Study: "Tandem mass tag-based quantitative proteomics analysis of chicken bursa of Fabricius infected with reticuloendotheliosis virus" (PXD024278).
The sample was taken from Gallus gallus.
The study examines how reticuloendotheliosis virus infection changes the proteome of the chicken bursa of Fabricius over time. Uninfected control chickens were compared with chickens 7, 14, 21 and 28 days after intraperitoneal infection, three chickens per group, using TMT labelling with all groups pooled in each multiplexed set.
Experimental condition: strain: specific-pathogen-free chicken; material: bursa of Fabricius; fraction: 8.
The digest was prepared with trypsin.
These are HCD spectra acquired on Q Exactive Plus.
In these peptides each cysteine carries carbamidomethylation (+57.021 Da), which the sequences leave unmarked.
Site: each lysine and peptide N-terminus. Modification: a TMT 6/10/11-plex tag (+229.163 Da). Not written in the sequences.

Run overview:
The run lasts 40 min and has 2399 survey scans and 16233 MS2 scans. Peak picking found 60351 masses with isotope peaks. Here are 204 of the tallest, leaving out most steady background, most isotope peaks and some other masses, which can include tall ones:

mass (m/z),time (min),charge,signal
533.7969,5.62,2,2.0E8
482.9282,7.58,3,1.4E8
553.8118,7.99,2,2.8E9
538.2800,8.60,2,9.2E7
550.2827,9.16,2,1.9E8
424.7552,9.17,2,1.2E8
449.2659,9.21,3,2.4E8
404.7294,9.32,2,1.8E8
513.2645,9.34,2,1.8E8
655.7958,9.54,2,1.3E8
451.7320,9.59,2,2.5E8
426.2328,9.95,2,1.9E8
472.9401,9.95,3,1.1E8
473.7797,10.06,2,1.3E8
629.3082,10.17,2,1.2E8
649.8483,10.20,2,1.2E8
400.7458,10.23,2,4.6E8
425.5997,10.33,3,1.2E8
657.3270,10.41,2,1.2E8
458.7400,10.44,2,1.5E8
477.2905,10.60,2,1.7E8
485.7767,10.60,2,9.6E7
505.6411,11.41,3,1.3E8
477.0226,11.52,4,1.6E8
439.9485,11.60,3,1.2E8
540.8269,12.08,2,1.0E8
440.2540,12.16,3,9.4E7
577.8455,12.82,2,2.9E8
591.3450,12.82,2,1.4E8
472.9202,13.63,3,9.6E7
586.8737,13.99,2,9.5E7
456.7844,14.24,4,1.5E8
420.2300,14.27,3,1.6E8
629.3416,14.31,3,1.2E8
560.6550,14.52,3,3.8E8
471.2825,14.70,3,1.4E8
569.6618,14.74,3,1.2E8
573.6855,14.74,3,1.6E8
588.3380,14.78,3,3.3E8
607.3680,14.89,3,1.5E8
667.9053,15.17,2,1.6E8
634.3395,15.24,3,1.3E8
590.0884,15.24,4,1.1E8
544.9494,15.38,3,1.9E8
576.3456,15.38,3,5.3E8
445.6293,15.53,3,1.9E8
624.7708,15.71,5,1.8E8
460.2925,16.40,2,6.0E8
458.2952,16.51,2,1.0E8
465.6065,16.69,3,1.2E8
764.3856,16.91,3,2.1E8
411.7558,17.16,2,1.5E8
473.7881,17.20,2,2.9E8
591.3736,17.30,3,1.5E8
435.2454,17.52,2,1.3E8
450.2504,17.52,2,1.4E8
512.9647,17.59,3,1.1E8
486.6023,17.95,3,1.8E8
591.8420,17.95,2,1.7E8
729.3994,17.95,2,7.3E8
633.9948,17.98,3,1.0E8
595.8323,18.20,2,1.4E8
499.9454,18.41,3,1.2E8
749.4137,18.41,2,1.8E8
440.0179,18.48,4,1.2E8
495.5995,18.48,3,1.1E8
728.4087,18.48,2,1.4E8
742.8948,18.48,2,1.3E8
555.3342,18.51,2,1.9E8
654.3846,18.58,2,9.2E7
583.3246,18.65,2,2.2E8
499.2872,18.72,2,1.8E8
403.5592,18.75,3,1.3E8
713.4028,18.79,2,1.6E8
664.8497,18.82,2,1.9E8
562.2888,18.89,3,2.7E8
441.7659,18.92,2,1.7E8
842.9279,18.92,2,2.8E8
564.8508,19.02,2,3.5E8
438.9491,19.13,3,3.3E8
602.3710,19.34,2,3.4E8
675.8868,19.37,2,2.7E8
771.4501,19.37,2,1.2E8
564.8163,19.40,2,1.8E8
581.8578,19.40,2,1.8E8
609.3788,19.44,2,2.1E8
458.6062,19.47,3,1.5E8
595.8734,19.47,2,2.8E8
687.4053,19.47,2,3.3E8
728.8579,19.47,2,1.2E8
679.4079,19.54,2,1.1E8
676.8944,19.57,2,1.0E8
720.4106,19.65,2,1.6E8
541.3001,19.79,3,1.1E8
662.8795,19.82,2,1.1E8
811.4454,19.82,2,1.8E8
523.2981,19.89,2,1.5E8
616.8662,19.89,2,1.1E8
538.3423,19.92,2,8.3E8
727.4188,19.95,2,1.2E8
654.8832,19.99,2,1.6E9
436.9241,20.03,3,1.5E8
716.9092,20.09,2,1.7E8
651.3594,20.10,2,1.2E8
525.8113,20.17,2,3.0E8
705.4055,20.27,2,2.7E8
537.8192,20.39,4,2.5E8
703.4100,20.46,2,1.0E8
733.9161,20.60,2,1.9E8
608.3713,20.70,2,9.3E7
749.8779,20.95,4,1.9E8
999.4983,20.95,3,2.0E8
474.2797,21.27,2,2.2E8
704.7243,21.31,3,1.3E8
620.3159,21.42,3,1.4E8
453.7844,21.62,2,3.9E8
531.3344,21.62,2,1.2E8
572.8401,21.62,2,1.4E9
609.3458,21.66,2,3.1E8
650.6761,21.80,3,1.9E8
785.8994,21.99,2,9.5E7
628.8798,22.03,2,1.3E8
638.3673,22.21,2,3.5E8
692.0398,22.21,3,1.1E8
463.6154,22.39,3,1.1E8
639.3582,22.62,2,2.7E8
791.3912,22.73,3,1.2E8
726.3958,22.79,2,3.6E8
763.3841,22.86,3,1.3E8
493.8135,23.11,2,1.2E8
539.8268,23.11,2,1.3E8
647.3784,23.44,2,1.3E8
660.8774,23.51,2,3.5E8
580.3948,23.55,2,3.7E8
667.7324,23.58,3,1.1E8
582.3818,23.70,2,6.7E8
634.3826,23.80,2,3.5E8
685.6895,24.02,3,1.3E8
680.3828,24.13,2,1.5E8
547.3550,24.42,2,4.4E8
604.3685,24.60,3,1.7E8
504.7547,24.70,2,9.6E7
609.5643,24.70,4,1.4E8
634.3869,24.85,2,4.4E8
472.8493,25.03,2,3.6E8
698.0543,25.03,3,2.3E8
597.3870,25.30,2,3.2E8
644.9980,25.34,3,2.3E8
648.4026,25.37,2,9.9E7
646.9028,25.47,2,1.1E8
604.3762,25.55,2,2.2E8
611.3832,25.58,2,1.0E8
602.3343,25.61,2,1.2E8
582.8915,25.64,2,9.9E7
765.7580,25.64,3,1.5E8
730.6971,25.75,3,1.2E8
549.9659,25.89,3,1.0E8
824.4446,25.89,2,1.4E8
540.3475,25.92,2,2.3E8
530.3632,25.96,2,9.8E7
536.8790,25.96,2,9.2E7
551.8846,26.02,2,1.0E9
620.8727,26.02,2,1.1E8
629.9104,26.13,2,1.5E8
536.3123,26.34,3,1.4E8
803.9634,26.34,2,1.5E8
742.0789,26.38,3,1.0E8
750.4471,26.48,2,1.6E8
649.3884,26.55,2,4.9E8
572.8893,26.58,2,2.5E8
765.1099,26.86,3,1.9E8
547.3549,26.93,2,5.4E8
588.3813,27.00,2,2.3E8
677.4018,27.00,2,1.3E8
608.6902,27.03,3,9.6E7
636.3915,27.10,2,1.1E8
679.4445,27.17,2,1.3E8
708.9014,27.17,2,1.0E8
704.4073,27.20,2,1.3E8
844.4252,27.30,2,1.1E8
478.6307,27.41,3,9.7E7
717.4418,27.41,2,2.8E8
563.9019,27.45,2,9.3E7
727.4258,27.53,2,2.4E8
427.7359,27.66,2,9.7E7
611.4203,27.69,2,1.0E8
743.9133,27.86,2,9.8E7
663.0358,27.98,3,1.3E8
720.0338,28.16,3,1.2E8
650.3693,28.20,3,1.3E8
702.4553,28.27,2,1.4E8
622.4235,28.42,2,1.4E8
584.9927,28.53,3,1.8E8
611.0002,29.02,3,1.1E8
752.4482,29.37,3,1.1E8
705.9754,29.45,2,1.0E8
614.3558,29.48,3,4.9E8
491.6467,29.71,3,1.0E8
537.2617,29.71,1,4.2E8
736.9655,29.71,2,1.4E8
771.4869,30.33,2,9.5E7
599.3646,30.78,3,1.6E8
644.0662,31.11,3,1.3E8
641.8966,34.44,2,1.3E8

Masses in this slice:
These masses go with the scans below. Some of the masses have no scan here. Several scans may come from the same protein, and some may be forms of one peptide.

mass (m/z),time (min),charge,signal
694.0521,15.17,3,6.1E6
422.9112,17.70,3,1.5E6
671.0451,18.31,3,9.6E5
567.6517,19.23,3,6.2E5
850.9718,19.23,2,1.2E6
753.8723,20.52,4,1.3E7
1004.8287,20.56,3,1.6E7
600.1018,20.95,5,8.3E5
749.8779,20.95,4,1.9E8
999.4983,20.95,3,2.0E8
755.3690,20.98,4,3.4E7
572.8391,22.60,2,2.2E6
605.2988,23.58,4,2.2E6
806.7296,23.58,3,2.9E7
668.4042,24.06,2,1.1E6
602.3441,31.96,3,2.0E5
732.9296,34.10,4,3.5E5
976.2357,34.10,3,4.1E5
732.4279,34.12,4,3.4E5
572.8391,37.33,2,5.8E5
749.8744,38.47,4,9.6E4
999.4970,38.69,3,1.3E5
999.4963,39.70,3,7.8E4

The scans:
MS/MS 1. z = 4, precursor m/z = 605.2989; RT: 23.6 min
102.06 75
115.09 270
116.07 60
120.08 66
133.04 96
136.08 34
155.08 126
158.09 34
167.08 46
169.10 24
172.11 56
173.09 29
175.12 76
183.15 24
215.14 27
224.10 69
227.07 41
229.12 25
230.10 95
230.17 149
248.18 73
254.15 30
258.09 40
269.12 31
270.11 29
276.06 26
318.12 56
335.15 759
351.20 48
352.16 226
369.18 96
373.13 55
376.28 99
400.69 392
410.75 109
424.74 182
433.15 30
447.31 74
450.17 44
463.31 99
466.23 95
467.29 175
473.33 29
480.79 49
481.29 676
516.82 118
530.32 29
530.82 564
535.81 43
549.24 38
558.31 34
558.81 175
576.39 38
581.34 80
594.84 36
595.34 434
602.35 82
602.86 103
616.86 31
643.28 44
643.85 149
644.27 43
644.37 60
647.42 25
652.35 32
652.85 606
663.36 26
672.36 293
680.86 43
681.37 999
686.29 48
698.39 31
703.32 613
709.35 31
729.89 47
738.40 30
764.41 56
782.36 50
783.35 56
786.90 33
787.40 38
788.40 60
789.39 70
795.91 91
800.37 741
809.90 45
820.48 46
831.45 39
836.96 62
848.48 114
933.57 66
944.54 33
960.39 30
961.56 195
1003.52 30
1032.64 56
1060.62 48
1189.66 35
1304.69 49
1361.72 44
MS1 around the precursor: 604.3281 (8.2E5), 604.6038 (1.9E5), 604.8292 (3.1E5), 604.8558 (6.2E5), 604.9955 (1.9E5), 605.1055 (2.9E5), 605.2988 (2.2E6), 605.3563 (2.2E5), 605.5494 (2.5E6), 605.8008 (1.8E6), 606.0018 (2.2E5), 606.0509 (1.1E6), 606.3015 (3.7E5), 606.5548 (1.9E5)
Ion assignments:
* 175.12 = y1 +R
* 335.15 = y2 +C
* 450.17 = y3 +D
* 549.24 = y4 +V
* 703.32 = y6 +PG
* 352.16 = y6++
* 800.37 = y7 +P
* 400.69 = y7++
* 960.39 = y8 +C
* 848.48 = b5
* 424.74 = b5++
* 961.56 = b6 +L
* 481.29 = b6++
* 1060.62 = b7 +V
* 530.82 = b7++
* 1189.66 = b8 +E
* 595.34 = b8++
* 1304.69 = b9 +D
* 652.85 = b9++
* 1361.72 = b10 +G
* 681.37 = b10++
* 729.89 = b11++ +P
* 809.90 = b12++ +C
* 158.09 = y1-NH3
* 318.12 = y2-NH3
* 433.15 = y3-NH3
* 686.29 = y6-NH3
* 782.36 = y7-H2O
* 783.35 = y7-NH3
* 831.45 = b5-NH3
* 944.54 = b6-NH3
* 643.85 = b9-H2O++
* 672.36 = b10-H2O++
* 820.48 = a5
* 933.57 = a6
* 1032.64 = a7
* 155.08 = internal GP
* 229.12 = internal EV
* 230.10 = internal PC-CO
* 254.15 = internal PGV
* 258.09 = internal PC
* 270.11 = internal DGP
* 276.06 = internal DC
* 351.20 = internal PPGV
* 369.18 = internal PGVD
* 466.23 = internal PPGVD
* 102.06 = imm(E)
* 120.08 = imm(F)
* 133.04 = imm(C(cam))
* 230.17 = whole tag
Candidates, best first:
#1 REVSFLVEDGPCPPGVDCR: near certain, 99%

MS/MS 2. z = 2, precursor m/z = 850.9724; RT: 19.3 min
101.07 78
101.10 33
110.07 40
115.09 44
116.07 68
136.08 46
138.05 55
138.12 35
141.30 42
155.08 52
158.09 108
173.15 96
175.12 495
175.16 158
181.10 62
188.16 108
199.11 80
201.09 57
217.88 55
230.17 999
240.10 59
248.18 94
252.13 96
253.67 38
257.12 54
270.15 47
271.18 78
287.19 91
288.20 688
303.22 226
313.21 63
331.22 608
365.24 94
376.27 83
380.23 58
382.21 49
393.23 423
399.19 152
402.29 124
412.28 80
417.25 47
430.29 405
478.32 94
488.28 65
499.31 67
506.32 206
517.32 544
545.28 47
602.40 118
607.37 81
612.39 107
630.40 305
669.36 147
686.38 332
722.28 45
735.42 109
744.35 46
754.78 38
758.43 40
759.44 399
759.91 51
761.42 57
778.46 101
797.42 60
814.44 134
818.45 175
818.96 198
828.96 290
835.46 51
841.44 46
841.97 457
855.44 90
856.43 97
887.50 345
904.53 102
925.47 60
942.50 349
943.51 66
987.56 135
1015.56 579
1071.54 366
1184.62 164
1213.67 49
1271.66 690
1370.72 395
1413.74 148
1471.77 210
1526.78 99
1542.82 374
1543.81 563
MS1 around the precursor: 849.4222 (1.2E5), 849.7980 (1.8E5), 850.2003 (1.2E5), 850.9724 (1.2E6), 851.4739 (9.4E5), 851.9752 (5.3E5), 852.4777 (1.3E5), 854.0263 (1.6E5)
Ion assignments:
* 175.12 = y1 +R
* 288.20 = y2 +L
* 417.25 = y3 +E
* 488.28 = y4 +A
* 686.38 = y6 +PT
* 814.44 = y7 +Q
* 942.50 = y8 +Q
* 1071.54 = y9 +E
* 1184.62 = y10 +I
* 1271.66 = y11 +S
* 1370.72 = y12 +V
* 331.22 = b1 +T
* 430.29 = b2 +V
* 517.32 = b3 +S
* 630.40 = b4 +I
* 759.44 = b5 +E
* 887.50 = b6 +Q
* 1015.56 = b7 +Q
* 1413.74 = b11
* 158.09 = y1-NH3
* 271.18 = y2-NH3
* 669.36 = y6-NH3
* 797.42 = y7-NH3
* 925.47 = y8-NH3
* 412.28 = b2-H2O
* 499.31 = b3-H2O
* 612.39 = b4-H2O
* 303.22 = a1
* 402.29 = a2
* 602.40 = a4
* 987.56 = a7
* 841.97 = parent-H2O++
* 181.10 = internal PT-H2O
* 199.11 = internal PT
* 201.09 = internal AE
* 252.13 = internal PTA-H2O
* 257.12 = internal QQ
* 270.15 = internal PTA
* 399.19 = internal PTAE
* 101.07 = imm(Q)
* 230.17 = whole tag
Candidates, best first:
#1 TVSIEQQPTAELR: near certain, 99%

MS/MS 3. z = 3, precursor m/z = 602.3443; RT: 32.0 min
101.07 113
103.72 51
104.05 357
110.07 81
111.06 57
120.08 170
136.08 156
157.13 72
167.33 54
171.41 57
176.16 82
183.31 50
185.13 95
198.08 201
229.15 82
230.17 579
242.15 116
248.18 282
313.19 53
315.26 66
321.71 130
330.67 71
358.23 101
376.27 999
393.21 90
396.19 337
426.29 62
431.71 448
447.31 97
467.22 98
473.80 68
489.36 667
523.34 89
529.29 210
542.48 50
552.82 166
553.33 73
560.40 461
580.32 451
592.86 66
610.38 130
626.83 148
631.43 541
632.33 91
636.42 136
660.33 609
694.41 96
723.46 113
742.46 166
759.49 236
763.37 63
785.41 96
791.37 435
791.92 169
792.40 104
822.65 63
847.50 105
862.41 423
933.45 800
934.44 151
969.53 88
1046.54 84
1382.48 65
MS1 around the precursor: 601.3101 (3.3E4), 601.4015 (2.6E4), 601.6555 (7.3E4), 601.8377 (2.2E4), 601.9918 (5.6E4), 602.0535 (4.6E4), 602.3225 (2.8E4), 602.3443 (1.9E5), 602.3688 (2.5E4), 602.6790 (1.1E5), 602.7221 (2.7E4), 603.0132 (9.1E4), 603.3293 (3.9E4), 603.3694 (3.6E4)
Ion assignments:
* 376.27 = y1 +K
* 489.36 = y2 +L
* 560.40 = y3 +A
* 631.43 = y4 +A
* 759.49 = y5 +Q
* 358.23 = b1 +Q
* 529.29 = b3 +GN
* 660.33 = b4 +M
* 791.37 = b5 +M
* 862.41 = b6 +A
* 933.45 = b7 +A
* 1046.54 = b8 +L
* 742.46 = y5-NH3
* 632.33 = a4
* 157.13 = internal AL-CO
* 185.13 = internal AL
* 242.15 = internal LQ
* 313.19 = internal ALQ
* 101.07 = imm(Q)
* 104.05 = imm(M)
* 230.17 = whole tag
Candidates, best first:
#1 QGNMMAALQAALK: near certain, 99%

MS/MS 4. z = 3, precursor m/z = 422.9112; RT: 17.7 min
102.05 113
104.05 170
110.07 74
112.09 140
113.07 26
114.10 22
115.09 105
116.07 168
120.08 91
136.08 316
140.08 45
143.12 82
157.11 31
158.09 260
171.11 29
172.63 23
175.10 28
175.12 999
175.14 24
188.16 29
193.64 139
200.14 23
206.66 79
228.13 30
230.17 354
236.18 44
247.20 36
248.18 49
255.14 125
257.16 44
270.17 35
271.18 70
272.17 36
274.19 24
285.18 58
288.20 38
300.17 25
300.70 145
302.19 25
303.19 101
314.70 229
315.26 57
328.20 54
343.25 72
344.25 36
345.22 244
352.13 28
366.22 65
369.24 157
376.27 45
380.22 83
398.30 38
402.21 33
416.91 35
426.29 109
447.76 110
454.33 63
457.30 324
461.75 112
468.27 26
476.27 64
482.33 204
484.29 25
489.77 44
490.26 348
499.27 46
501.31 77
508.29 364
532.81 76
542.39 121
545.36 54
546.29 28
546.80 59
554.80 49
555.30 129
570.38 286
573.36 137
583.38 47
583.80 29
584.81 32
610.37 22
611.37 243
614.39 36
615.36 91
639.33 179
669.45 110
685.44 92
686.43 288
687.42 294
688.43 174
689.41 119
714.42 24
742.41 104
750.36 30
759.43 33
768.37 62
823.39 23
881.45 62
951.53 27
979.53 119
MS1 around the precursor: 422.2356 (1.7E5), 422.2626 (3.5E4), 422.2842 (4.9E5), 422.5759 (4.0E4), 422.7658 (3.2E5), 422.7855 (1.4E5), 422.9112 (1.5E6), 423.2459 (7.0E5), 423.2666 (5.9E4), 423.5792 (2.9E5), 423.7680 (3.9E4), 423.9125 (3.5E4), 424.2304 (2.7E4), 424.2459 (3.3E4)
Ion assignments:
* 175.12 = y1 +R
* 288.20 = y2 +I
* 345.22 = y3 +G
* 508.29 = y4 +Y
* 639.33 = y5 +M
* 768.37 = y6 +E
* 881.45 = y7 +L
* 193.64 = b1++ +R
* 314.70 = b3++ +LE
* 759.43 = b4 +M
* 380.22 = b4++
* 461.75 = b5++ +Y
* 979.53 = b6 +G
* 490.26 = b6++
* 157.11 = y1-H2O
* 158.09 = y1-NH3
* 271.18 = y2-NH3
* 328.20 = y3-NH3
* 750.36 = y6-H2O
* 482.33 = b2-NH3
* 611.37 = b3-NH3
* 742.41 = b4-NH3
* 416.91 = parent-H2O+++
* 143.12 = internal GI-CO
* 171.11 = internal GI
* 352.13 = internal MYG
* 102.05 = imm(E)
* 104.05 = imm(M)
* 112.09 = imm(R-NH3)
* 136.08 = imm(Y)
* 230.17 = whole tag
Candidates, best first:
#1 RLEMYGIR: near certain, 99%

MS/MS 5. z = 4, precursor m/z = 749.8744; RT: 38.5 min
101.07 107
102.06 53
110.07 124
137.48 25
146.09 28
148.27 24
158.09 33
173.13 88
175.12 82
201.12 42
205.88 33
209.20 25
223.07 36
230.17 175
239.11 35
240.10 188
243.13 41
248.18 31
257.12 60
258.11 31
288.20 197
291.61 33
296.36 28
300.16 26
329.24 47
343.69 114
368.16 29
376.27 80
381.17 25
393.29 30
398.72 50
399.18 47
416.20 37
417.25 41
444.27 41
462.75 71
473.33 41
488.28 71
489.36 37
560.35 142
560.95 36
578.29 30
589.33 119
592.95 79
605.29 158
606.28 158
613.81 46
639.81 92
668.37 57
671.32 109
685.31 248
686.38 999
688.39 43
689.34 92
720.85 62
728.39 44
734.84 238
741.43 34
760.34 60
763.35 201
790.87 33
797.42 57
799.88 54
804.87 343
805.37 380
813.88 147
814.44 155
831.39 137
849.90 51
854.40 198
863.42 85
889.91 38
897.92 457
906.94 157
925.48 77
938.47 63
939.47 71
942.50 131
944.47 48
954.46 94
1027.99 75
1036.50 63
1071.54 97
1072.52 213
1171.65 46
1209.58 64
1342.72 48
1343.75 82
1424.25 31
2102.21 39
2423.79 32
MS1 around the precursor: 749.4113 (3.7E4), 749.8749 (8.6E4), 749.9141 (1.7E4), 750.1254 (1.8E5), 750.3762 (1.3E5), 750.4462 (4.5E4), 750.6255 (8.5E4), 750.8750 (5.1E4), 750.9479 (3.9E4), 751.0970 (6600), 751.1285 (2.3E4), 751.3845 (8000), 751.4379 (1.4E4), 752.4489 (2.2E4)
Against scan 2, the neutral mass is about 1295.54 Da heavier. Recurring here: scan 2's y1, y2, y3, y4, y6, y7, y8 and y9.
Ion assignments:
* 175.12 = y1 +R
* 288.20 = y2 +L
* 417.25 = y3 +E
* 488.28 = y4 +A
* 589.33 = y5 +T
* 686.38 = y6 +P
* 343.69 = y6++
* 814.44 = y7 +Q
* 942.50 = y8 +Q
* 1071.54 = y9 +E
* 606.28 = b3 +SCE
* 760.34 = b5 +PG
* 831.39 = b6 +A
* 944.47 = b7 +L
* 1072.52 = b8 +Q
* 1209.58 = b9 +H
* 605.29 = b9++
* 685.31 = b10++ +C
* 734.84 = b11++ +V
* 763.35 = b12++ +G
* 813.88 = b13++ +T
* 863.42 = b14++ +V
* 906.94 = b15++ +S
* 1027.99 = b17++ +IE
* 158.09 = y1-NH3
* 668.37 = y6-H2O
* 797.42 = y7-NH3
* 398.72 = y7-H2O++
* 925.48 = y8-NH3
* 462.75 = y8-H2O++
* 804.87 = b13-H2O++
* 805.37 = b13-NH3++
* 854.40 = b14-H2O++
* 897.92 = b15-H2O++
* 954.46 = b16-H2O++
* 578.29 = a3
* 173.13 = internal TV-CO
* 201.12 = internal TV
* 240.10 = internal EQ-H2O
* 243.13 = internal IE
* 257.12 = internal QQ
* 258.11 = internal EQ
* 101.07 = imm(Q)
* 102.06 = imm(E)
* 110.07 = imm(H)
* 230.17 = whole tag
Candidates, best first:
#1 SCEPGALQHCVGTVSIEQQPTAELR: near certain, 99%

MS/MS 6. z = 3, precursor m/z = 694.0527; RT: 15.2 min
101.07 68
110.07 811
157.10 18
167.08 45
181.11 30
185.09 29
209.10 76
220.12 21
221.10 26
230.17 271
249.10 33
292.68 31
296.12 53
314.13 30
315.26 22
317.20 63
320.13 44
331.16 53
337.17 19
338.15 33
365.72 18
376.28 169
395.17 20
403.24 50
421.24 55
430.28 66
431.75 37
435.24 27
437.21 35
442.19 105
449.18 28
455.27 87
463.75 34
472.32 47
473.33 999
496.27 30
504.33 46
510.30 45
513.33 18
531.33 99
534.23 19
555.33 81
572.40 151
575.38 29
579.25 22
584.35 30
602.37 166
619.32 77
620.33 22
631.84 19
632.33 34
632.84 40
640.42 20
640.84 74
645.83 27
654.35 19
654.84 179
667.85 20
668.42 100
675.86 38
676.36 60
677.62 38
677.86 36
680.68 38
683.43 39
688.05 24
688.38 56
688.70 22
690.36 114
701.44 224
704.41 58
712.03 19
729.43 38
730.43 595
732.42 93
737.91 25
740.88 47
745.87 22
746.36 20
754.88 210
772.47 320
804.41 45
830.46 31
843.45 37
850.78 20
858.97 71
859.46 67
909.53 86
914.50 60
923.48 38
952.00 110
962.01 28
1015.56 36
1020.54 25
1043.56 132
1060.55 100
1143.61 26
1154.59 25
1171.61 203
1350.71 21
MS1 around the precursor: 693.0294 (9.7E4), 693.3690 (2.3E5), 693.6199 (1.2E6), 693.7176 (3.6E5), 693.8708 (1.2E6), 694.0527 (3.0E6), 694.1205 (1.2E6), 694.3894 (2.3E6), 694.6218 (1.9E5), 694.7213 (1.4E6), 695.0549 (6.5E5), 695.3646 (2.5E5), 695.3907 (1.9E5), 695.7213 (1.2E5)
Ion assignments:
* 376.28 = y1 +K
* 473.33 = y2 +P
* 572.40 = y3 +V
* 701.44 = y4 +E
* 772.47 = y5 +A
* 909.53 = y6 +H
* 455.27 = y6++
* 1350.71 = y10
* 675.86 = y10++
* 317.20 = b1 +S
* 430.28 = b2 +L
* 531.33 = b3 +T
* 602.37 = b4 +A
* 730.43 = b5 +Q
* 914.50 = b7 +PS
* 1043.56 = b8 +E
* 1171.61 = b9 +Q
* 654.84 = b10++ +H
* 690.36 = b11++ +A
* 754.88 = b12++ +E
* 804.41 = b13++ +V
* 683.43 = y4-H2O
* 510.30 = y7-H2O++
* 513.33 = b3-H2O
* 584.35 = b4-H2O
* 1154.59 = b9-NH3
* 645.83 = b10-H2O++
* 745.87 = b12-H2O++
* 746.36 = b12-NH3++
* 1015.56 = a8
* 1143.61 = a9
* 688.05 = parent-H2O+++
* 688.38 = parent-NH3+++
* 157.10 = internal PS-CO
* 167.08 = internal PS-H2O
* 181.11 = internal HA-CO
* 185.09 = internal PS
* 209.10 = internal HA
* 296.12 = internal PSE-H2O
* 314.13 = internal PSE
* 320.13 = internal HAE-H2O
* 338.15 = internal HAE
* 395.17 = internal EQH
* 437.21 = internal HAEV
* 442.19 = internal QPSE
* 579.25 = internal PSEQH
* 101.07 = imm(Q)
* 110.07 = imm(H)
* 230.17 = whole tag
* 676.36 = y10++ isotope
Candidates, best first:
#1 SLTAQPSEQHAEVPK: near certain, 99%

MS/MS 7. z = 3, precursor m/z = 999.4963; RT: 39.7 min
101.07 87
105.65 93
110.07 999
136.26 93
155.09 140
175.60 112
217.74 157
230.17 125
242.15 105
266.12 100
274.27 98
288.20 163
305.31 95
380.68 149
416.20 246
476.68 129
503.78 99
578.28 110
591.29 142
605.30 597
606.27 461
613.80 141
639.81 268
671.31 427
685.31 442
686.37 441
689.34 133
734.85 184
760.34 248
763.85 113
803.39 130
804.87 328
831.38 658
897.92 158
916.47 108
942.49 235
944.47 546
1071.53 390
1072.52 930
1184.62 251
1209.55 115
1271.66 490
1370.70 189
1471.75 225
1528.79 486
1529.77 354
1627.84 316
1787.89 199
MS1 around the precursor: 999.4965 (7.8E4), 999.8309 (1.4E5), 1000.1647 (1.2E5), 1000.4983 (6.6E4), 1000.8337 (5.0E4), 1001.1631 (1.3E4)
Same neutral mass as scan 5, at another charge. The peaks in common include that scan's b8, b9++, b10++, b11++, y2, y6, y8 and y9.
Ion assignments:
* 288.20 = y2 +LR
* 686.37 = y6
* 942.49 = y8 +QQ
* 1071.53 = y9 +E
* 1184.62 = y10 +I
* 1271.66 = y11 +S
* 1370.70 = y12 +V
* 1471.75 = y13 +T
* 1528.79 = y14 +G
* 1627.84 = y15 +V
* 1787.89 = y16 +C
* 606.27 = b3 +SCE
* 760.34 = b5 +PG
* 831.38 = b6 +A
* 944.47 = b7 +L
* 1072.52 = b8 +Q
* 605.30 = b9++ +H
* 685.31 = b10++ +C
* 734.85 = b11++ +V
* 804.87 = b13-H2O++
* 897.92 = b15-H2O++
* 578.28 = a3
* 803.39 = a6
* 916.47 = a7
* 242.15 = internal LQ
* 266.12 = internal QH
* 101.07 = imm(Q)
* 110.07 = imm(H)
* 230.17 = whole tag
Candidates, best first:
#1 SCEPGALQHCVGTVSIEQQPTAELR: near certain, 99%

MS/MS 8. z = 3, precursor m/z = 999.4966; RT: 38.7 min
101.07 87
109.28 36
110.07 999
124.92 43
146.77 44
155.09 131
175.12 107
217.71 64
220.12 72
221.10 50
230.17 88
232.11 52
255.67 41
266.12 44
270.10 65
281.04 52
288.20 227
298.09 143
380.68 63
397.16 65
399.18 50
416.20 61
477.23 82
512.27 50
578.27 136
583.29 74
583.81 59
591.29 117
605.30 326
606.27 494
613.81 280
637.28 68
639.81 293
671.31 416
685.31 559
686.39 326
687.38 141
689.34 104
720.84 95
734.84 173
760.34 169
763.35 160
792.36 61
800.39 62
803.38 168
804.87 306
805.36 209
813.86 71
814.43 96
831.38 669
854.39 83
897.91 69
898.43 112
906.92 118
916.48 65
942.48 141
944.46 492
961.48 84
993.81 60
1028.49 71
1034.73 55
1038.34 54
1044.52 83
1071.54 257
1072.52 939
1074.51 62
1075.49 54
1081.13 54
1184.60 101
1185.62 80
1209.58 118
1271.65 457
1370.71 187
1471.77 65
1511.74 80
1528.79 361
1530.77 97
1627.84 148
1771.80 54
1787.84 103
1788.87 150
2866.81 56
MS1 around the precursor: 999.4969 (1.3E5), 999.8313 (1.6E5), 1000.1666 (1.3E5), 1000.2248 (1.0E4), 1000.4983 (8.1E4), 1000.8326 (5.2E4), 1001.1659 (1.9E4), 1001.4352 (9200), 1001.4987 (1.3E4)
The same neutral mass as scan 5, in a different charge state and at about the same time. The peaks in common include scan 5's b13++, b15++, y1, y2, y6, y7, y8 and y9.
Ion assignments:
* 175.12 = y1 +R
* 288.20 = y2 +L
* 686.39 = y6
* 814.43 = y7 +Q
* 942.48 = y8 +Q
* 1071.54 = y9 +E
* 1184.60 = y10 +I
* 1271.65 = y11 +S
* 1370.71 = y12 +V
* 1471.77 = y13 +T
* 1528.79 = y14 +G
* 1627.84 = y15 +V
* 477.23 = b2 +SC
* 606.27 = b3 +E
* 760.34 = b5 +PG
* 831.38 = b6 +A
* 944.46 = b7 +L
* 1072.52 = b8 +Q
* 1209.58 = b9 +H
* 605.30 = b9++
* 685.31 = b10++ +C
* 734.84 = b11++ +V
* 763.35 = b12++ +G
* 813.86 = b13++ +T
* 906.92 = b15++ +VS
* 583.81 = y10-H2O++
* 1511.74 = y14-NH3
* 804.87 = b13-H2O++
* 805.36 = b13-NH3++
* 854.39 = b14-H2O++
* 897.91 = b15-H2O++
* 898.43 = b15-NH3++
* 578.27 = a3
* 803.38 = a6
* 1044.52 = a8
* 993.81 = parent-NH3+++
* 266.12 = internal QH
* 270.10 = internal HC-CO
* 298.09 = internal HC
* 397.16 = internal HCV
* 512.27 = internal PTAEL
* 101.07 = imm(Q)
* 110.07 = imm(H)
* 230.17 = whole tag
Candidates, best first:
#1 SCEPGALQHCVGTVSIEQQPTAELR: near certain, 99%

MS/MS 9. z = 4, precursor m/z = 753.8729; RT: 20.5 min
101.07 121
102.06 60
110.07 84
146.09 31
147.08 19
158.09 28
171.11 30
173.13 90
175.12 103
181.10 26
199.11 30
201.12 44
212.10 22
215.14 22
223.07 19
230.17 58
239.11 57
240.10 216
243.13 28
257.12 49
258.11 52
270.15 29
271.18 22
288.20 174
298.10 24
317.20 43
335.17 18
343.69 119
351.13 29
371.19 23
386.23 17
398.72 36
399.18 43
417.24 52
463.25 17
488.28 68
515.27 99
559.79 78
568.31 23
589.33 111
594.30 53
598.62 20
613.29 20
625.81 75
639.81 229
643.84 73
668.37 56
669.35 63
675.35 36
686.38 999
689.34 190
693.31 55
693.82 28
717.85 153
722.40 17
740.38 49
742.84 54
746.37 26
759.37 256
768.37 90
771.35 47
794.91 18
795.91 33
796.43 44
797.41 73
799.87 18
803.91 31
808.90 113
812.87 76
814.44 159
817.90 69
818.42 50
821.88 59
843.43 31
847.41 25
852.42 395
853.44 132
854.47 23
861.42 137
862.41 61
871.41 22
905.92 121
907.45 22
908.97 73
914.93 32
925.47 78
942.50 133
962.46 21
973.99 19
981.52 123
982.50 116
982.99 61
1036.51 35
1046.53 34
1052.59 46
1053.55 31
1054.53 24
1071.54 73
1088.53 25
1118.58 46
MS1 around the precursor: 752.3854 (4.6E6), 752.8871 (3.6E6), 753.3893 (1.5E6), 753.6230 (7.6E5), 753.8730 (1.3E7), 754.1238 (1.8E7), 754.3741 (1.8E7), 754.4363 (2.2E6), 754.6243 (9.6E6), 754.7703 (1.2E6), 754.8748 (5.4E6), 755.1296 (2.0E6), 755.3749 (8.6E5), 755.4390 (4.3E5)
Against scan 5, this peptide measures about 15.99 Da heavier. The peaks in common include that scan's y3, y4, y5, y6, y6++, y7, y8 and y9. Moved by the same mass, divided by the ion's charge: scan 5's b8 to 1088.53, b9++ to 613.29, b10++ to 693.31, b11++ to 742.84, b12++ to 771.35.
Ion assignments:
* 175.12 = y1 +R
* 288.20 = y2 +L
* 417.24 = y3 +E
* 488.28 = y4 +A
* 589.33 = y5 +T
* 686.38 = y6 +P
* 343.69 = y6++
* 814.44 = y7 +Q
* 942.50 = y8 +Q
* 1071.54 = y9 +E
* 746.37 = y20+++
* 317.20 = b1 +S
* 1088.53 = b8
* 613.29 = b9++ +H
* 693.31 = b10++ +C
* 742.84 = b11++ +V
* 771.35 = b12++ +G
* 821.88 = b13++ +T
* 871.41 = b14++ +V
* 914.93 = b15++ +S
* 158.09 = y1-NH3
* 271.18 = y2-NH3
* 668.37 = y6-H2O
* 669.35 = y6-NH3
* 796.43 = y7-H2O
* 797.41 = y7-NH3
* 398.72 = y7-H2O++
* 925.47 = y8-NH3
* 812.87 = b13-H2O++
* 862.41 = b14-H2O++
* 905.92 = b15-H2O++
* 962.46 = b16-H2O++
* 171.11 = internal PT-CO
* 173.13 = internal TV-CO
* 181.10 = internal PT-H2O
* 199.11 = internal PT
* 201.12 = internal TV
* 215.14 = internal IE-CO
* 240.10 = internal EQ-H2O
* 243.13 = internal IE
* 257.12 = internal QQ
* 258.11 = internal EQ
* 270.15 = internal PTA
* 298.10 = internal HC
* 371.19 = internal IEQ
* 399.18 = internal PTAE
* 101.07 = imm(Q)
* 102.06 = imm(E)
* 110.07 = imm(H)
* 230.17 = whole tag
Candidates, best first:
#1 SCEP(ox)GALQHCVGTVSIEQQPTAELR: likely, 65%
#2 another sequence or form: long shot, 35%

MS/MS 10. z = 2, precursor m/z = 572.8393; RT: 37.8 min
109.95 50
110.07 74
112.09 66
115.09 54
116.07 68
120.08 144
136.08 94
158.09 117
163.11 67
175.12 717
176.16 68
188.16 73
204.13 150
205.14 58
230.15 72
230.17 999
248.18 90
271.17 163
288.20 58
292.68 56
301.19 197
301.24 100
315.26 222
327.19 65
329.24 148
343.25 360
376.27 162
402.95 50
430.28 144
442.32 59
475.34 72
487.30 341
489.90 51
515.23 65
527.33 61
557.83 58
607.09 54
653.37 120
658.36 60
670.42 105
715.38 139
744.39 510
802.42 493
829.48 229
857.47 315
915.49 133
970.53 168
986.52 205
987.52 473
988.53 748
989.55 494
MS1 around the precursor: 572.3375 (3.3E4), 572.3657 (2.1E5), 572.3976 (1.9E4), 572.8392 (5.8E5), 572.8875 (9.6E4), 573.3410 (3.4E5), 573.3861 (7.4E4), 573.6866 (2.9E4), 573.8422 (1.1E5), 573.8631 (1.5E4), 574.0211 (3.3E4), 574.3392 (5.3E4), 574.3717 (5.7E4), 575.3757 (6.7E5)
Ion assignments:
* 175.12 = y1 +R
* 288.20 = y2 +L
* 658.36 = y5 +PCI
* 715.38 = y6 +G
* 802.42 = y7 +S
* 343.25 = b1 +I
* 430.28 = b2 +S
* 487.30 = b3 +G
* 744.39 = b5 +PC
* 857.47 = b6 +I
* 158.09 = y1-NH3
* 271.17 = y2-NH3
* 315.26 = a1
* 829.48 = a6
* 112.09 = imm(R-NH3)
* 230.17 = whole tag
Candidates, best first:
#1 ISGPCILR: near certain, 99%

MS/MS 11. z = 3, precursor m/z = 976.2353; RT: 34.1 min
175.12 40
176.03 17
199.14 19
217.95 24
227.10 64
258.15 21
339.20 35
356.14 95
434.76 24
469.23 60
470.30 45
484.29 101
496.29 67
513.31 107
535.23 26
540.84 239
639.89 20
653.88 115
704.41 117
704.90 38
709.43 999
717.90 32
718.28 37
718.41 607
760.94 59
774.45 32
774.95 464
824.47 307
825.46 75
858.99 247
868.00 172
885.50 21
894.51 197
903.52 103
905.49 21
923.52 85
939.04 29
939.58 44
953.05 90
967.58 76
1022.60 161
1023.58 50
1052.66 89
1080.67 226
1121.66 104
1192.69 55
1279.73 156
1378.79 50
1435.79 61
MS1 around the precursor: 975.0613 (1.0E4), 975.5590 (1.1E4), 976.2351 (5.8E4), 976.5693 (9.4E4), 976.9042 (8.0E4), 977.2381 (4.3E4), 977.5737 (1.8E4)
Ion assignments:
* 175.12 = y1 +R
* 513.31 = y5
* 709.43 = y7 +PV
* 824.47 = y8 +D
* 923.52 = y9 +V
* 1022.60 = y10 +V
* 1121.66 = y11 +V
* 1192.69 = y12 +A
* 1279.73 = y13 +S
* 1378.79 = y14 +V
* 434.76 = b7++
* 967.58 = b8 +V
* 484.29 = b8++
* 1080.67 = b9 +L
* 540.84 = b9++
* 653.88 = b11++ +PE
* 1435.79 = b12 +E
* 718.41 = b12++
* 774.95 = b13++ +L
* 868.00 = b15++ +VS
* 903.52 = b16++ +A
* 953.05 = b17++ +V
* 496.29 = y5-NH3
* 858.99 = b15-H2O++
* 894.51 = b16-H2O++
* 199.14 = internal VV
* 227.10 = internal PE
* 258.15 = internal VGT
* 339.20 = internal PGAI
* 356.14 = internal PEE
* 469.23 = internal LPEE
Candidates, best first:
#1 GRPVGTAVLPEELVSAVVVDPVPGAIR: near certain, 99%

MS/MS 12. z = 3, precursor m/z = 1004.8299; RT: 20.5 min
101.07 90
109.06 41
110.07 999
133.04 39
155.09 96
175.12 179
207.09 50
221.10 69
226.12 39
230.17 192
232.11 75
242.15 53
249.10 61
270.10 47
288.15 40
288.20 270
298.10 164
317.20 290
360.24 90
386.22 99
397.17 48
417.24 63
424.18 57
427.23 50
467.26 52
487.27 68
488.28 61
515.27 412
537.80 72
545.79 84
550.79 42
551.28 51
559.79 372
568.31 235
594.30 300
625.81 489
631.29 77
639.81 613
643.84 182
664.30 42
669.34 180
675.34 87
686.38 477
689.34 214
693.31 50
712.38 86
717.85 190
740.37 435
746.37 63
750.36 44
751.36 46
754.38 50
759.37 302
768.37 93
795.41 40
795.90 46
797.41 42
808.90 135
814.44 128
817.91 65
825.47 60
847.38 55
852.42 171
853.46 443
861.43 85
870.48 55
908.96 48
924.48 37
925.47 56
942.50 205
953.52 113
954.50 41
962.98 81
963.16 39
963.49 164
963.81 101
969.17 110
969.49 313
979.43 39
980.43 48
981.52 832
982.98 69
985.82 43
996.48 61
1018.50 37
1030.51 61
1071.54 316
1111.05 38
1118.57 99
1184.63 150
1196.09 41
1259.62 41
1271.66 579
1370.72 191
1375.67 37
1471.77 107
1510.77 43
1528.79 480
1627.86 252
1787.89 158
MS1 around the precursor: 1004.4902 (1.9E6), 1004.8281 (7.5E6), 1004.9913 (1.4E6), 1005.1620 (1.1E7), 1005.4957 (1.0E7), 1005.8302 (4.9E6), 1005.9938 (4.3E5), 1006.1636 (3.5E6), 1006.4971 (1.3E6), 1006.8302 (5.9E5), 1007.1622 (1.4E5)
Relative to scan 5, the neutral mass is about 16.00 Da heavier. The peaks in common include that scan's y1, y2, y3, y4, y6, y7, y8 and y9. Moved by the same mass, divided by the ion's charge: scan 5's b6 to 847.38, b10++ to 693.31.
Ion assignments:
* 175.12 = y1 +R
* 288.20 = y2 +L
* 417.24 = y3 +E
* 488.28 = y4 +A
* 686.38 = y6 +PT
* 814.44 = y7 +Q
* 942.50 = y8 +Q
* 1071.54 = y9 +E
* 1184.63 = y10 +I
* 1271.66 = y11 +S
* 1370.72 = y12 +V
* 1471.77 = y13 +T
* 1528.79 = y14 +G
* 1627.86 = y15 +V
* 1787.89 = y16 +C
* 962.98 = y17++ +H
* 317.20 = b1 +S
* 847.38 = b6
* 693.31 = b10++
* 797.41 = y7-NH3
* 924.48 = y8-H2O
* 925.47 = y8-NH3
* 1510.77 = y14-H2O
* 1018.50 = y18-NH3++
* 1259.62 = y23-H2O++
* 242.15 = internal GAL
* 397.17 = internal HCV
* 101.07 = imm(Q)
* 110.07 = imm(H)
* 133.04 = imm(C(cam))
* 230.17 = whole tag
Candidates, best first:
#1 SCEP(ox)GALQHCVGTVSIEQQPTAELR: likely, 70%
#2 another sequence or form: long shot, 30%

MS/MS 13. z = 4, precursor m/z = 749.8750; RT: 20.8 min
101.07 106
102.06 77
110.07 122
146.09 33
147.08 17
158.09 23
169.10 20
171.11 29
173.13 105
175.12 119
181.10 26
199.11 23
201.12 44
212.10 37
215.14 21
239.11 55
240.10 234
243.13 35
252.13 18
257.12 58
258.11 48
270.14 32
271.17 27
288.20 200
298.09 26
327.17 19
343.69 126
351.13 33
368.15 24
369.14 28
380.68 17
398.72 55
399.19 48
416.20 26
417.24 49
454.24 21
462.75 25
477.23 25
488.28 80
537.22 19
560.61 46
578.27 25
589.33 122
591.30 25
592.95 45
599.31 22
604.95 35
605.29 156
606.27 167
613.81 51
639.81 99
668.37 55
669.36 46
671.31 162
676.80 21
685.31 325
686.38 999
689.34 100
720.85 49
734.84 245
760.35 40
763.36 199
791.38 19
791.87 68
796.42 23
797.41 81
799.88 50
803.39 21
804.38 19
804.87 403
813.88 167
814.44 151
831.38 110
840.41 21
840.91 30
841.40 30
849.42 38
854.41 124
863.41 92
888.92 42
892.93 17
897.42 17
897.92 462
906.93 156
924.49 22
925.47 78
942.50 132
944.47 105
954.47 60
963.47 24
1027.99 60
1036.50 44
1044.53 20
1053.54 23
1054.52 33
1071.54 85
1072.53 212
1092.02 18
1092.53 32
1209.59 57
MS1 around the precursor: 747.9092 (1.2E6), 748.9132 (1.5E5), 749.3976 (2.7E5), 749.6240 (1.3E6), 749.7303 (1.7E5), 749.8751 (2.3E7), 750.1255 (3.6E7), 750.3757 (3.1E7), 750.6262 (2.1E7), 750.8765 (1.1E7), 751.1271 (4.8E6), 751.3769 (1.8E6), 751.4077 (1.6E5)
Same precursor as scan 5, but 18 min earlier. Recurring here: scan 5's y3, y4, y5, y6, y6++, y7, y8 and y9.
Ion assignments:
* 175.12 = y1 +R
* 288.20 = y2 +L
* 417.24 = y3 +E
* 488.28 = y4 +A
* 589.33 = y5 +T
* 686.38 = y6 +P
* 343.69 = y6++
* 814.44 = y7 +Q
* 942.50 = y8 +Q
* 1071.54 = y9 +E
* 477.23 = b2 +SC
* 606.27 = b3 +E
* 760.35 = b5 +PG
* 831.38 = b6 +A
* 944.47 = b7 +L
* 1072.53 = b8 +Q
* 1209.59 = b9 +H
* 605.29 = b9++
* 685.31 = b10++ +C
* 734.84 = b11++ +V
* 763.36 = b12++ +G
* 813.88 = b13++ +T
* 863.41 = b14++ +V
* 906.93 = b15++ +S
* 963.47 = b16++ +I
* 1027.99 = b17++ +E
* 1092.02 = b18++ +Q
* 158.09 = y1-NH3
* 271.17 = y2-NH3
* 668.37 = y6-H2O
* 669.36 = y6-NH3
* 797.41 = y7-NH3
* 398.72 = y7-H2O++
* 924.49 = y8-H2O
* 925.47 = y8-NH3
* 462.75 = y8-H2O++
* 1054.52 = b8-H2O
* 676.80 = b10-NH3++
* 804.87 = b13-H2O++
* 854.41 = b14-H2O++
* 897.92 = b15-H2O++
* 954.47 = b16-H2O++
* 578.27 = a3
* 803.39 = a6
* 1044.53 = a8
* 171.11 = internal PT-CO
* 173.13 = internal TV-CO
* 181.10 = internal PT-H2O
* 199.11 = internal PT
* 201.12 = internal TV
* 215.14 = internal IE-CO
* 240.10 = internal EQ-H2O
* 243.13 = internal IE
* 252.13 = internal PTA-H2O
* 257.12 = internal QQ
* 258.11 = internal EQ
* 270.14 = internal PTA
* 298.09 = internal HC
* 327.17 = internal QPT
* 399.19 = internal PTAE
* 101.07 = imm(Q)
* 102.06 = imm(E)
* 110.07 = imm(H)
* 1092.53 = b18++ isotope
Candidates, best first:
#1 SCEPGALQHCVGTVSIEQQPTAELR: near certain, 99%

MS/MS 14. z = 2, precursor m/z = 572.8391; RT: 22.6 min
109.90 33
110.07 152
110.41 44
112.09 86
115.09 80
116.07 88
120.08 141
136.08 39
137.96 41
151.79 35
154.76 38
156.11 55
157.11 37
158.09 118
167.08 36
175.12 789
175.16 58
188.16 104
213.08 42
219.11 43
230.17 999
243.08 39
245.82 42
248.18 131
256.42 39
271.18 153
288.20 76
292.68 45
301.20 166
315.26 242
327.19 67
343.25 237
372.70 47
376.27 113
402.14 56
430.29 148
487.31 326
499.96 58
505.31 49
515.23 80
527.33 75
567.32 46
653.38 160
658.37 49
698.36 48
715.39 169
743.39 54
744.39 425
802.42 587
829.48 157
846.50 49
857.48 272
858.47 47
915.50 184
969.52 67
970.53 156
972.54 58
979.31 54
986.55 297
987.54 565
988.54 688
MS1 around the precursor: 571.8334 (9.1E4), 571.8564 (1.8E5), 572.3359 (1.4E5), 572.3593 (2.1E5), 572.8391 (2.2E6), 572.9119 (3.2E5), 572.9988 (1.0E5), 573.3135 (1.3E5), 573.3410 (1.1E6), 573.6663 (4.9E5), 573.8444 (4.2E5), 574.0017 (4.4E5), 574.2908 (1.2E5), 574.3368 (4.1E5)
The same precursor as scan 10, but 15 min earlier. The peaks in common include that scan's b3, b5, b6, y1, y2, y5, y6 and y7.
Ion assignments:
* 175.12 = y1 +R
* 288.20 = y2 +L
* 658.37 = y5 +PCI
* 715.39 = y6 +G
* 802.42 = y7 +S
* 343.25 = b1 +I
* 430.29 = b2 +S
* 487.31 = b3 +G
* 744.39 = b5 +PC
* 857.48 = b6 +I
* 157.11 = y1-H2O
* 158.09 = y1-NH3
* 271.18 = y2-NH3
* 698.36 = y6-NH3
* 315.26 = a1
* 829.48 = a6
* 402.14 = internal SGPC
* 112.09 = imm(R-NH3)
* 230.17 = whole tag
Candidates, best first:
#1 ISGPCILR: near certain, 99%

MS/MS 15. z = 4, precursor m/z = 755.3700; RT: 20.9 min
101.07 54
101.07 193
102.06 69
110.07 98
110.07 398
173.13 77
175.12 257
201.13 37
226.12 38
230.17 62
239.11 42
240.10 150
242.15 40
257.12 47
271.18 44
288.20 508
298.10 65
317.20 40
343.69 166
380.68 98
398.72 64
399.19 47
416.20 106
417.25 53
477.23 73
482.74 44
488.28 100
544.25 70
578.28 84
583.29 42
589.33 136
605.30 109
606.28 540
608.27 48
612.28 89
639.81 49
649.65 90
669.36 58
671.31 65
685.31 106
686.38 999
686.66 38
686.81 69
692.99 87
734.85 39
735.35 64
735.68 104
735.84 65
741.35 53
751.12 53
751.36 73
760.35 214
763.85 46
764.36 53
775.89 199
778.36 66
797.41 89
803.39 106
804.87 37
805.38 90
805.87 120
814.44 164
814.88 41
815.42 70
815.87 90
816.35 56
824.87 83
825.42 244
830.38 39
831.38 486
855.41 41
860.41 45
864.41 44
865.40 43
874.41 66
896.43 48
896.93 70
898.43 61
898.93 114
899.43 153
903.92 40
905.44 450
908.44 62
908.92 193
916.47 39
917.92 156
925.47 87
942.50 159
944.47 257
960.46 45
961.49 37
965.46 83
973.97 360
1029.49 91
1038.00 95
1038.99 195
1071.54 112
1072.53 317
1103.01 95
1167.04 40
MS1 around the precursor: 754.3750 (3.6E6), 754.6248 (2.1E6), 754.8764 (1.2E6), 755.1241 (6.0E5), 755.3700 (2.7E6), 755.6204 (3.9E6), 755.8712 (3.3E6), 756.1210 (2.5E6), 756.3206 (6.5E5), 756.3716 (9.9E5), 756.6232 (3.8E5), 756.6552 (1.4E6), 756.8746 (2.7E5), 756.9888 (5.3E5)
Ion assignments: -
Candidates, best first: unknown

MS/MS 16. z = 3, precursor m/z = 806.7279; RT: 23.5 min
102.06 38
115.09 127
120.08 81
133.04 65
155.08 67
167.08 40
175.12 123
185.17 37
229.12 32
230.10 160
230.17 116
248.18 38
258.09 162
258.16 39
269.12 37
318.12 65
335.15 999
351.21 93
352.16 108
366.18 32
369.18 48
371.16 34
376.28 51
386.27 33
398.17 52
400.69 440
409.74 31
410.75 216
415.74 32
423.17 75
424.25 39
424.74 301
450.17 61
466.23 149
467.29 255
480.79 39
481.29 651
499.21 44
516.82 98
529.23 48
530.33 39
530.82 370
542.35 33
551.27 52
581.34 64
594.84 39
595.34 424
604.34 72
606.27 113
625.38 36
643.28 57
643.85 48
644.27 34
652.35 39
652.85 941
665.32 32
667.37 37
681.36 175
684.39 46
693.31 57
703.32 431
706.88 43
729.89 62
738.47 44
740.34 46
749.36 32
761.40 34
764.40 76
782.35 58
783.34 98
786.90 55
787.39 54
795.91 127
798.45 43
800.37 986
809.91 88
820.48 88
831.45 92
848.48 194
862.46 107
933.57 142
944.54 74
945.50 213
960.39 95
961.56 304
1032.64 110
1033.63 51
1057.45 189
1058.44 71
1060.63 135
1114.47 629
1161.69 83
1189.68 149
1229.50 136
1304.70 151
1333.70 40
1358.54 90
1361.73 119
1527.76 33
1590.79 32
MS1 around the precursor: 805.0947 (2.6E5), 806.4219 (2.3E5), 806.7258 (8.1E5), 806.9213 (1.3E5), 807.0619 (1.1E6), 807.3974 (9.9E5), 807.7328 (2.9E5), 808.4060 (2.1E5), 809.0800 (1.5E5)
The same neutral mass as scan 1, at another charge and at about the same time. Recurring here: scan 1's y1, y2, y3, y6, y6++, y7, y7++ and y8.
Ion assignments:
* 175.12 = y1 +R
* 335.15 = y2 +C
* 450.17 = y3 +D
* 606.27 = y5 +GV
* 703.32 = y6 +P
* 352.16 = y6++
* 800.37 = y7 +P
* 400.69 = y7++
* 960.39 = y8 +C
* 1057.45 = y9 +P
* 529.23 = y9++
* 1114.47 = y10 +G
* 1229.50 = y11 +D
* 1358.54 = y12 +E
* 386.27 = b1 +R
* 258.16 = b2++ +E
* 351.21 = b4++ +VS
* 848.48 = b5 +F
* 424.74 = b5++
* 961.56 = b6 +L
* 481.29 = b6++
* 1060.63 = b7 +V
* 530.82 = b7++
* 1189.68 = b8 +E
* 595.34 = b8++
* 1304.70 = b9 +D
* 652.85 = b9++
* 1361.73 = b10 +G
* 681.36 = b10++
* 729.89 = b11++ +P
* 809.91 = b12++ +C
* 318.12 = y2-NH3
* 782.35 = y7-H2O
* 783.34 = y7-NH3
* 684.39 = b4-NH3
* 831.45 = b5-NH3
* 415.74 = b5-H2O++
* 944.54 = b6-NH3
* 643.85 = b9-H2O++
* 820.48 = a5
* 933.57 = a6
* 1032.64 = a7
* 155.08 = internal GP
* 229.12 = internal EV
* 230.10 = internal PC-CO
* 258.09 = internal PC
* 369.18 = internal PGVD
* 466.23 = internal PPGVD
* 102.06 = imm(E)
* 120.08 = imm(F)
* 133.04 = imm(C(cam))
* 230.17 = whole tag
Candidates, best first:
#1 REVSFLVEDGPCPPGVDCR: near certain, 99%

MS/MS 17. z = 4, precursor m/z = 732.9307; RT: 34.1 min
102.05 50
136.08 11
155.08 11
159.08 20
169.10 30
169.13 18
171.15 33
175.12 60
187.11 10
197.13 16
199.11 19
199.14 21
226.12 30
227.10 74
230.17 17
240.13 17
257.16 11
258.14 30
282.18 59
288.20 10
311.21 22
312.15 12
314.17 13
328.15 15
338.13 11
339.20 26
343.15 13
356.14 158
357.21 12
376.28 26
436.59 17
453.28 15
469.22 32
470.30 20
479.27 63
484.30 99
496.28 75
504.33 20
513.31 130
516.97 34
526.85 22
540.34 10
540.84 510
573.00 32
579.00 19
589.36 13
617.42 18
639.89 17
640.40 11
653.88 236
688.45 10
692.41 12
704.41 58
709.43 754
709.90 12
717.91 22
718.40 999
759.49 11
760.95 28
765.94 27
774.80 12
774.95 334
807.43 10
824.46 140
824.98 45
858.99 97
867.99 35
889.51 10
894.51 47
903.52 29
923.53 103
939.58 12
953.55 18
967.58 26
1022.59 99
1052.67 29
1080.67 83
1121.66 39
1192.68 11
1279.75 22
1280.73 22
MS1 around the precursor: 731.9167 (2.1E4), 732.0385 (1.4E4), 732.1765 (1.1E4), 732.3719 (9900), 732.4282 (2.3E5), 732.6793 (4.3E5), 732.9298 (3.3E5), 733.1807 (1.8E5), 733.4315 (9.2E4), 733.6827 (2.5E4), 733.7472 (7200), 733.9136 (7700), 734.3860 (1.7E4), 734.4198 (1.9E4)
Ion assignments:
* 175.12 = y1 +R
* 288.20 = y2 +I
* 513.31 = y5 +PGA
* 257.16 = y5++
* 709.43 = y7 +PV
* 824.46 = y8 +D
* 923.53 = y9 +V
* 1022.59 = y10 +V
* 1121.66 = y11 +V
* 540.34 = b3 +GRP
* 967.58 = b8
* 484.30 = b8++
* 1080.67 = b9 +L
* 540.84 = b9++
* 589.36 = b10++ +P
* 653.88 = b11++ +E
* 718.40 = b12++ +E
* 774.95 = b13++ +L
* 867.99 = b15++ +VS
* 903.52 = b16++ +A
* 496.28 = y5-NH3
* 692.41 = y7-NH3
* 807.43 = y8-NH3
* 311.21 = b4-H2O++
* 765.94 = b13-H2O++
* 858.99 = b15-H2O++
* 894.51 = b16-H2O++
* 1052.67 = a9
* 155.08 = internal PG
* 159.08 = internal GT
* 169.10 = internal VS-H2O
* 169.13 = internal PV-CO
* 171.15 = internal VV-CO
* 187.11 = internal VS
* 197.13 = internal PV
* 199.11 = internal PE-CO
* 199.14 = internal VV
* 226.12 = internal PGA
* 227.10 = internal PE
* 240.13 = internal VGT-H2O
* 258.14 = internal VGT
* 312.15 = internal VDP
* 314.17 = internal VVD
* 338.13 = internal PEE-H2O
* 339.20 = internal PGAI
* 356.14 = internal PEE
* 357.21 = internal VSAV
* 469.22 = internal LPEE
* 102.05 = imm(E)
* 230.17 = whole tag
Candidates, best first:
#1 GRPVGTAVLPEELVSAVVVDPVPGAIR with an M+2 precursor: near certain, 99%

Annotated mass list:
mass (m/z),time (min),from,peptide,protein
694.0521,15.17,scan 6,SLTAQPSEQHAEVPK,FARP1
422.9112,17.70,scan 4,RLEMYGIR,FARP1
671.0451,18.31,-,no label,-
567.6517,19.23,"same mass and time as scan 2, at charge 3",TVSIEQQPTAELR,CATHB1
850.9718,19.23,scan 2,TVSIEQQPTAELR,CATHB1
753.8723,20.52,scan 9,SCEP(ox)GALQHCVGTVSIEQQPTAELR (uncertain),"CATHB1, if the peptide is right"
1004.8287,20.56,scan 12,SCEP(ox)GALQHCVGTVSIEQQPTAELR (uncertain),"CATHB1, if the peptide is right"
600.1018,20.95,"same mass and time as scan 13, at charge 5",SCEPGALQHCVGTVSIEQQPTAELR,CATHB1
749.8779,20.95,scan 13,SCEPGALQHCVGTVSIEQQPTAELR,CATHB1
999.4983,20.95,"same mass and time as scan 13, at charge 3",SCEPGALQHCVGTVSIEQQPTAELR,CATHB1
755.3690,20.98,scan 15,no label,-
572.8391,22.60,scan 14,ISGPCILR,CATHB1
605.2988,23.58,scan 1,REVSFLVEDGPCPPGVDCR,CATHB1
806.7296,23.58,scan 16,REVSFLVEDGPCPPGVDCR,CATHB1
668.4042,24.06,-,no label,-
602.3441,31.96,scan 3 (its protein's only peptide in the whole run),QGNMMAALQAALK,ARPC5 (rests on one peptide)
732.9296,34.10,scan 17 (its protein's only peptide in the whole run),GRPVGTAVLPEELVSAVVVDPVPGAIR with an M+2 precursor,MVD (rests on one peptide)
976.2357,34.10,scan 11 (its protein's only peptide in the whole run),GRPVGTAVLPEELVSAVVVDPVPGAIR,MVD (rests on one peptide)
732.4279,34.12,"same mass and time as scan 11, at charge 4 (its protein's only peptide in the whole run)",GRPVGTAVLPEELVSAVVVDPVPGAIR,MVD (rests on one peptide)
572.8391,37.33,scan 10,ISGPCILR,CATHB1
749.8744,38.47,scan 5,SCEPGALQHCVGTVSIEQQPTAELR,CATHB1
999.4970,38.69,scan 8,SCEPGALQHCVGTVSIEQQPTAELR,CATHB1
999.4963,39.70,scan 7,SCEPGALQHCVGTVSIEQQPTAELR,CATHB1

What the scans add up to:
- Scans 1, 2, 5, 7, 8, 10, 13, 14 and 16: 4 peptides of Cathelicidin-B1 (CATHB1, Q5F378). These scans cover residues 136-143 and 161-204 of its 251 residues. Scans 9 and 12 may belong here too.
- Scans 4 and 6: 2 peptides of FERM, ARHGEF and pleckstrin domain-containing protein 1 (FARP1, F1P065). These scans cover residues 221-228 and 373-387 of its 1046 residues.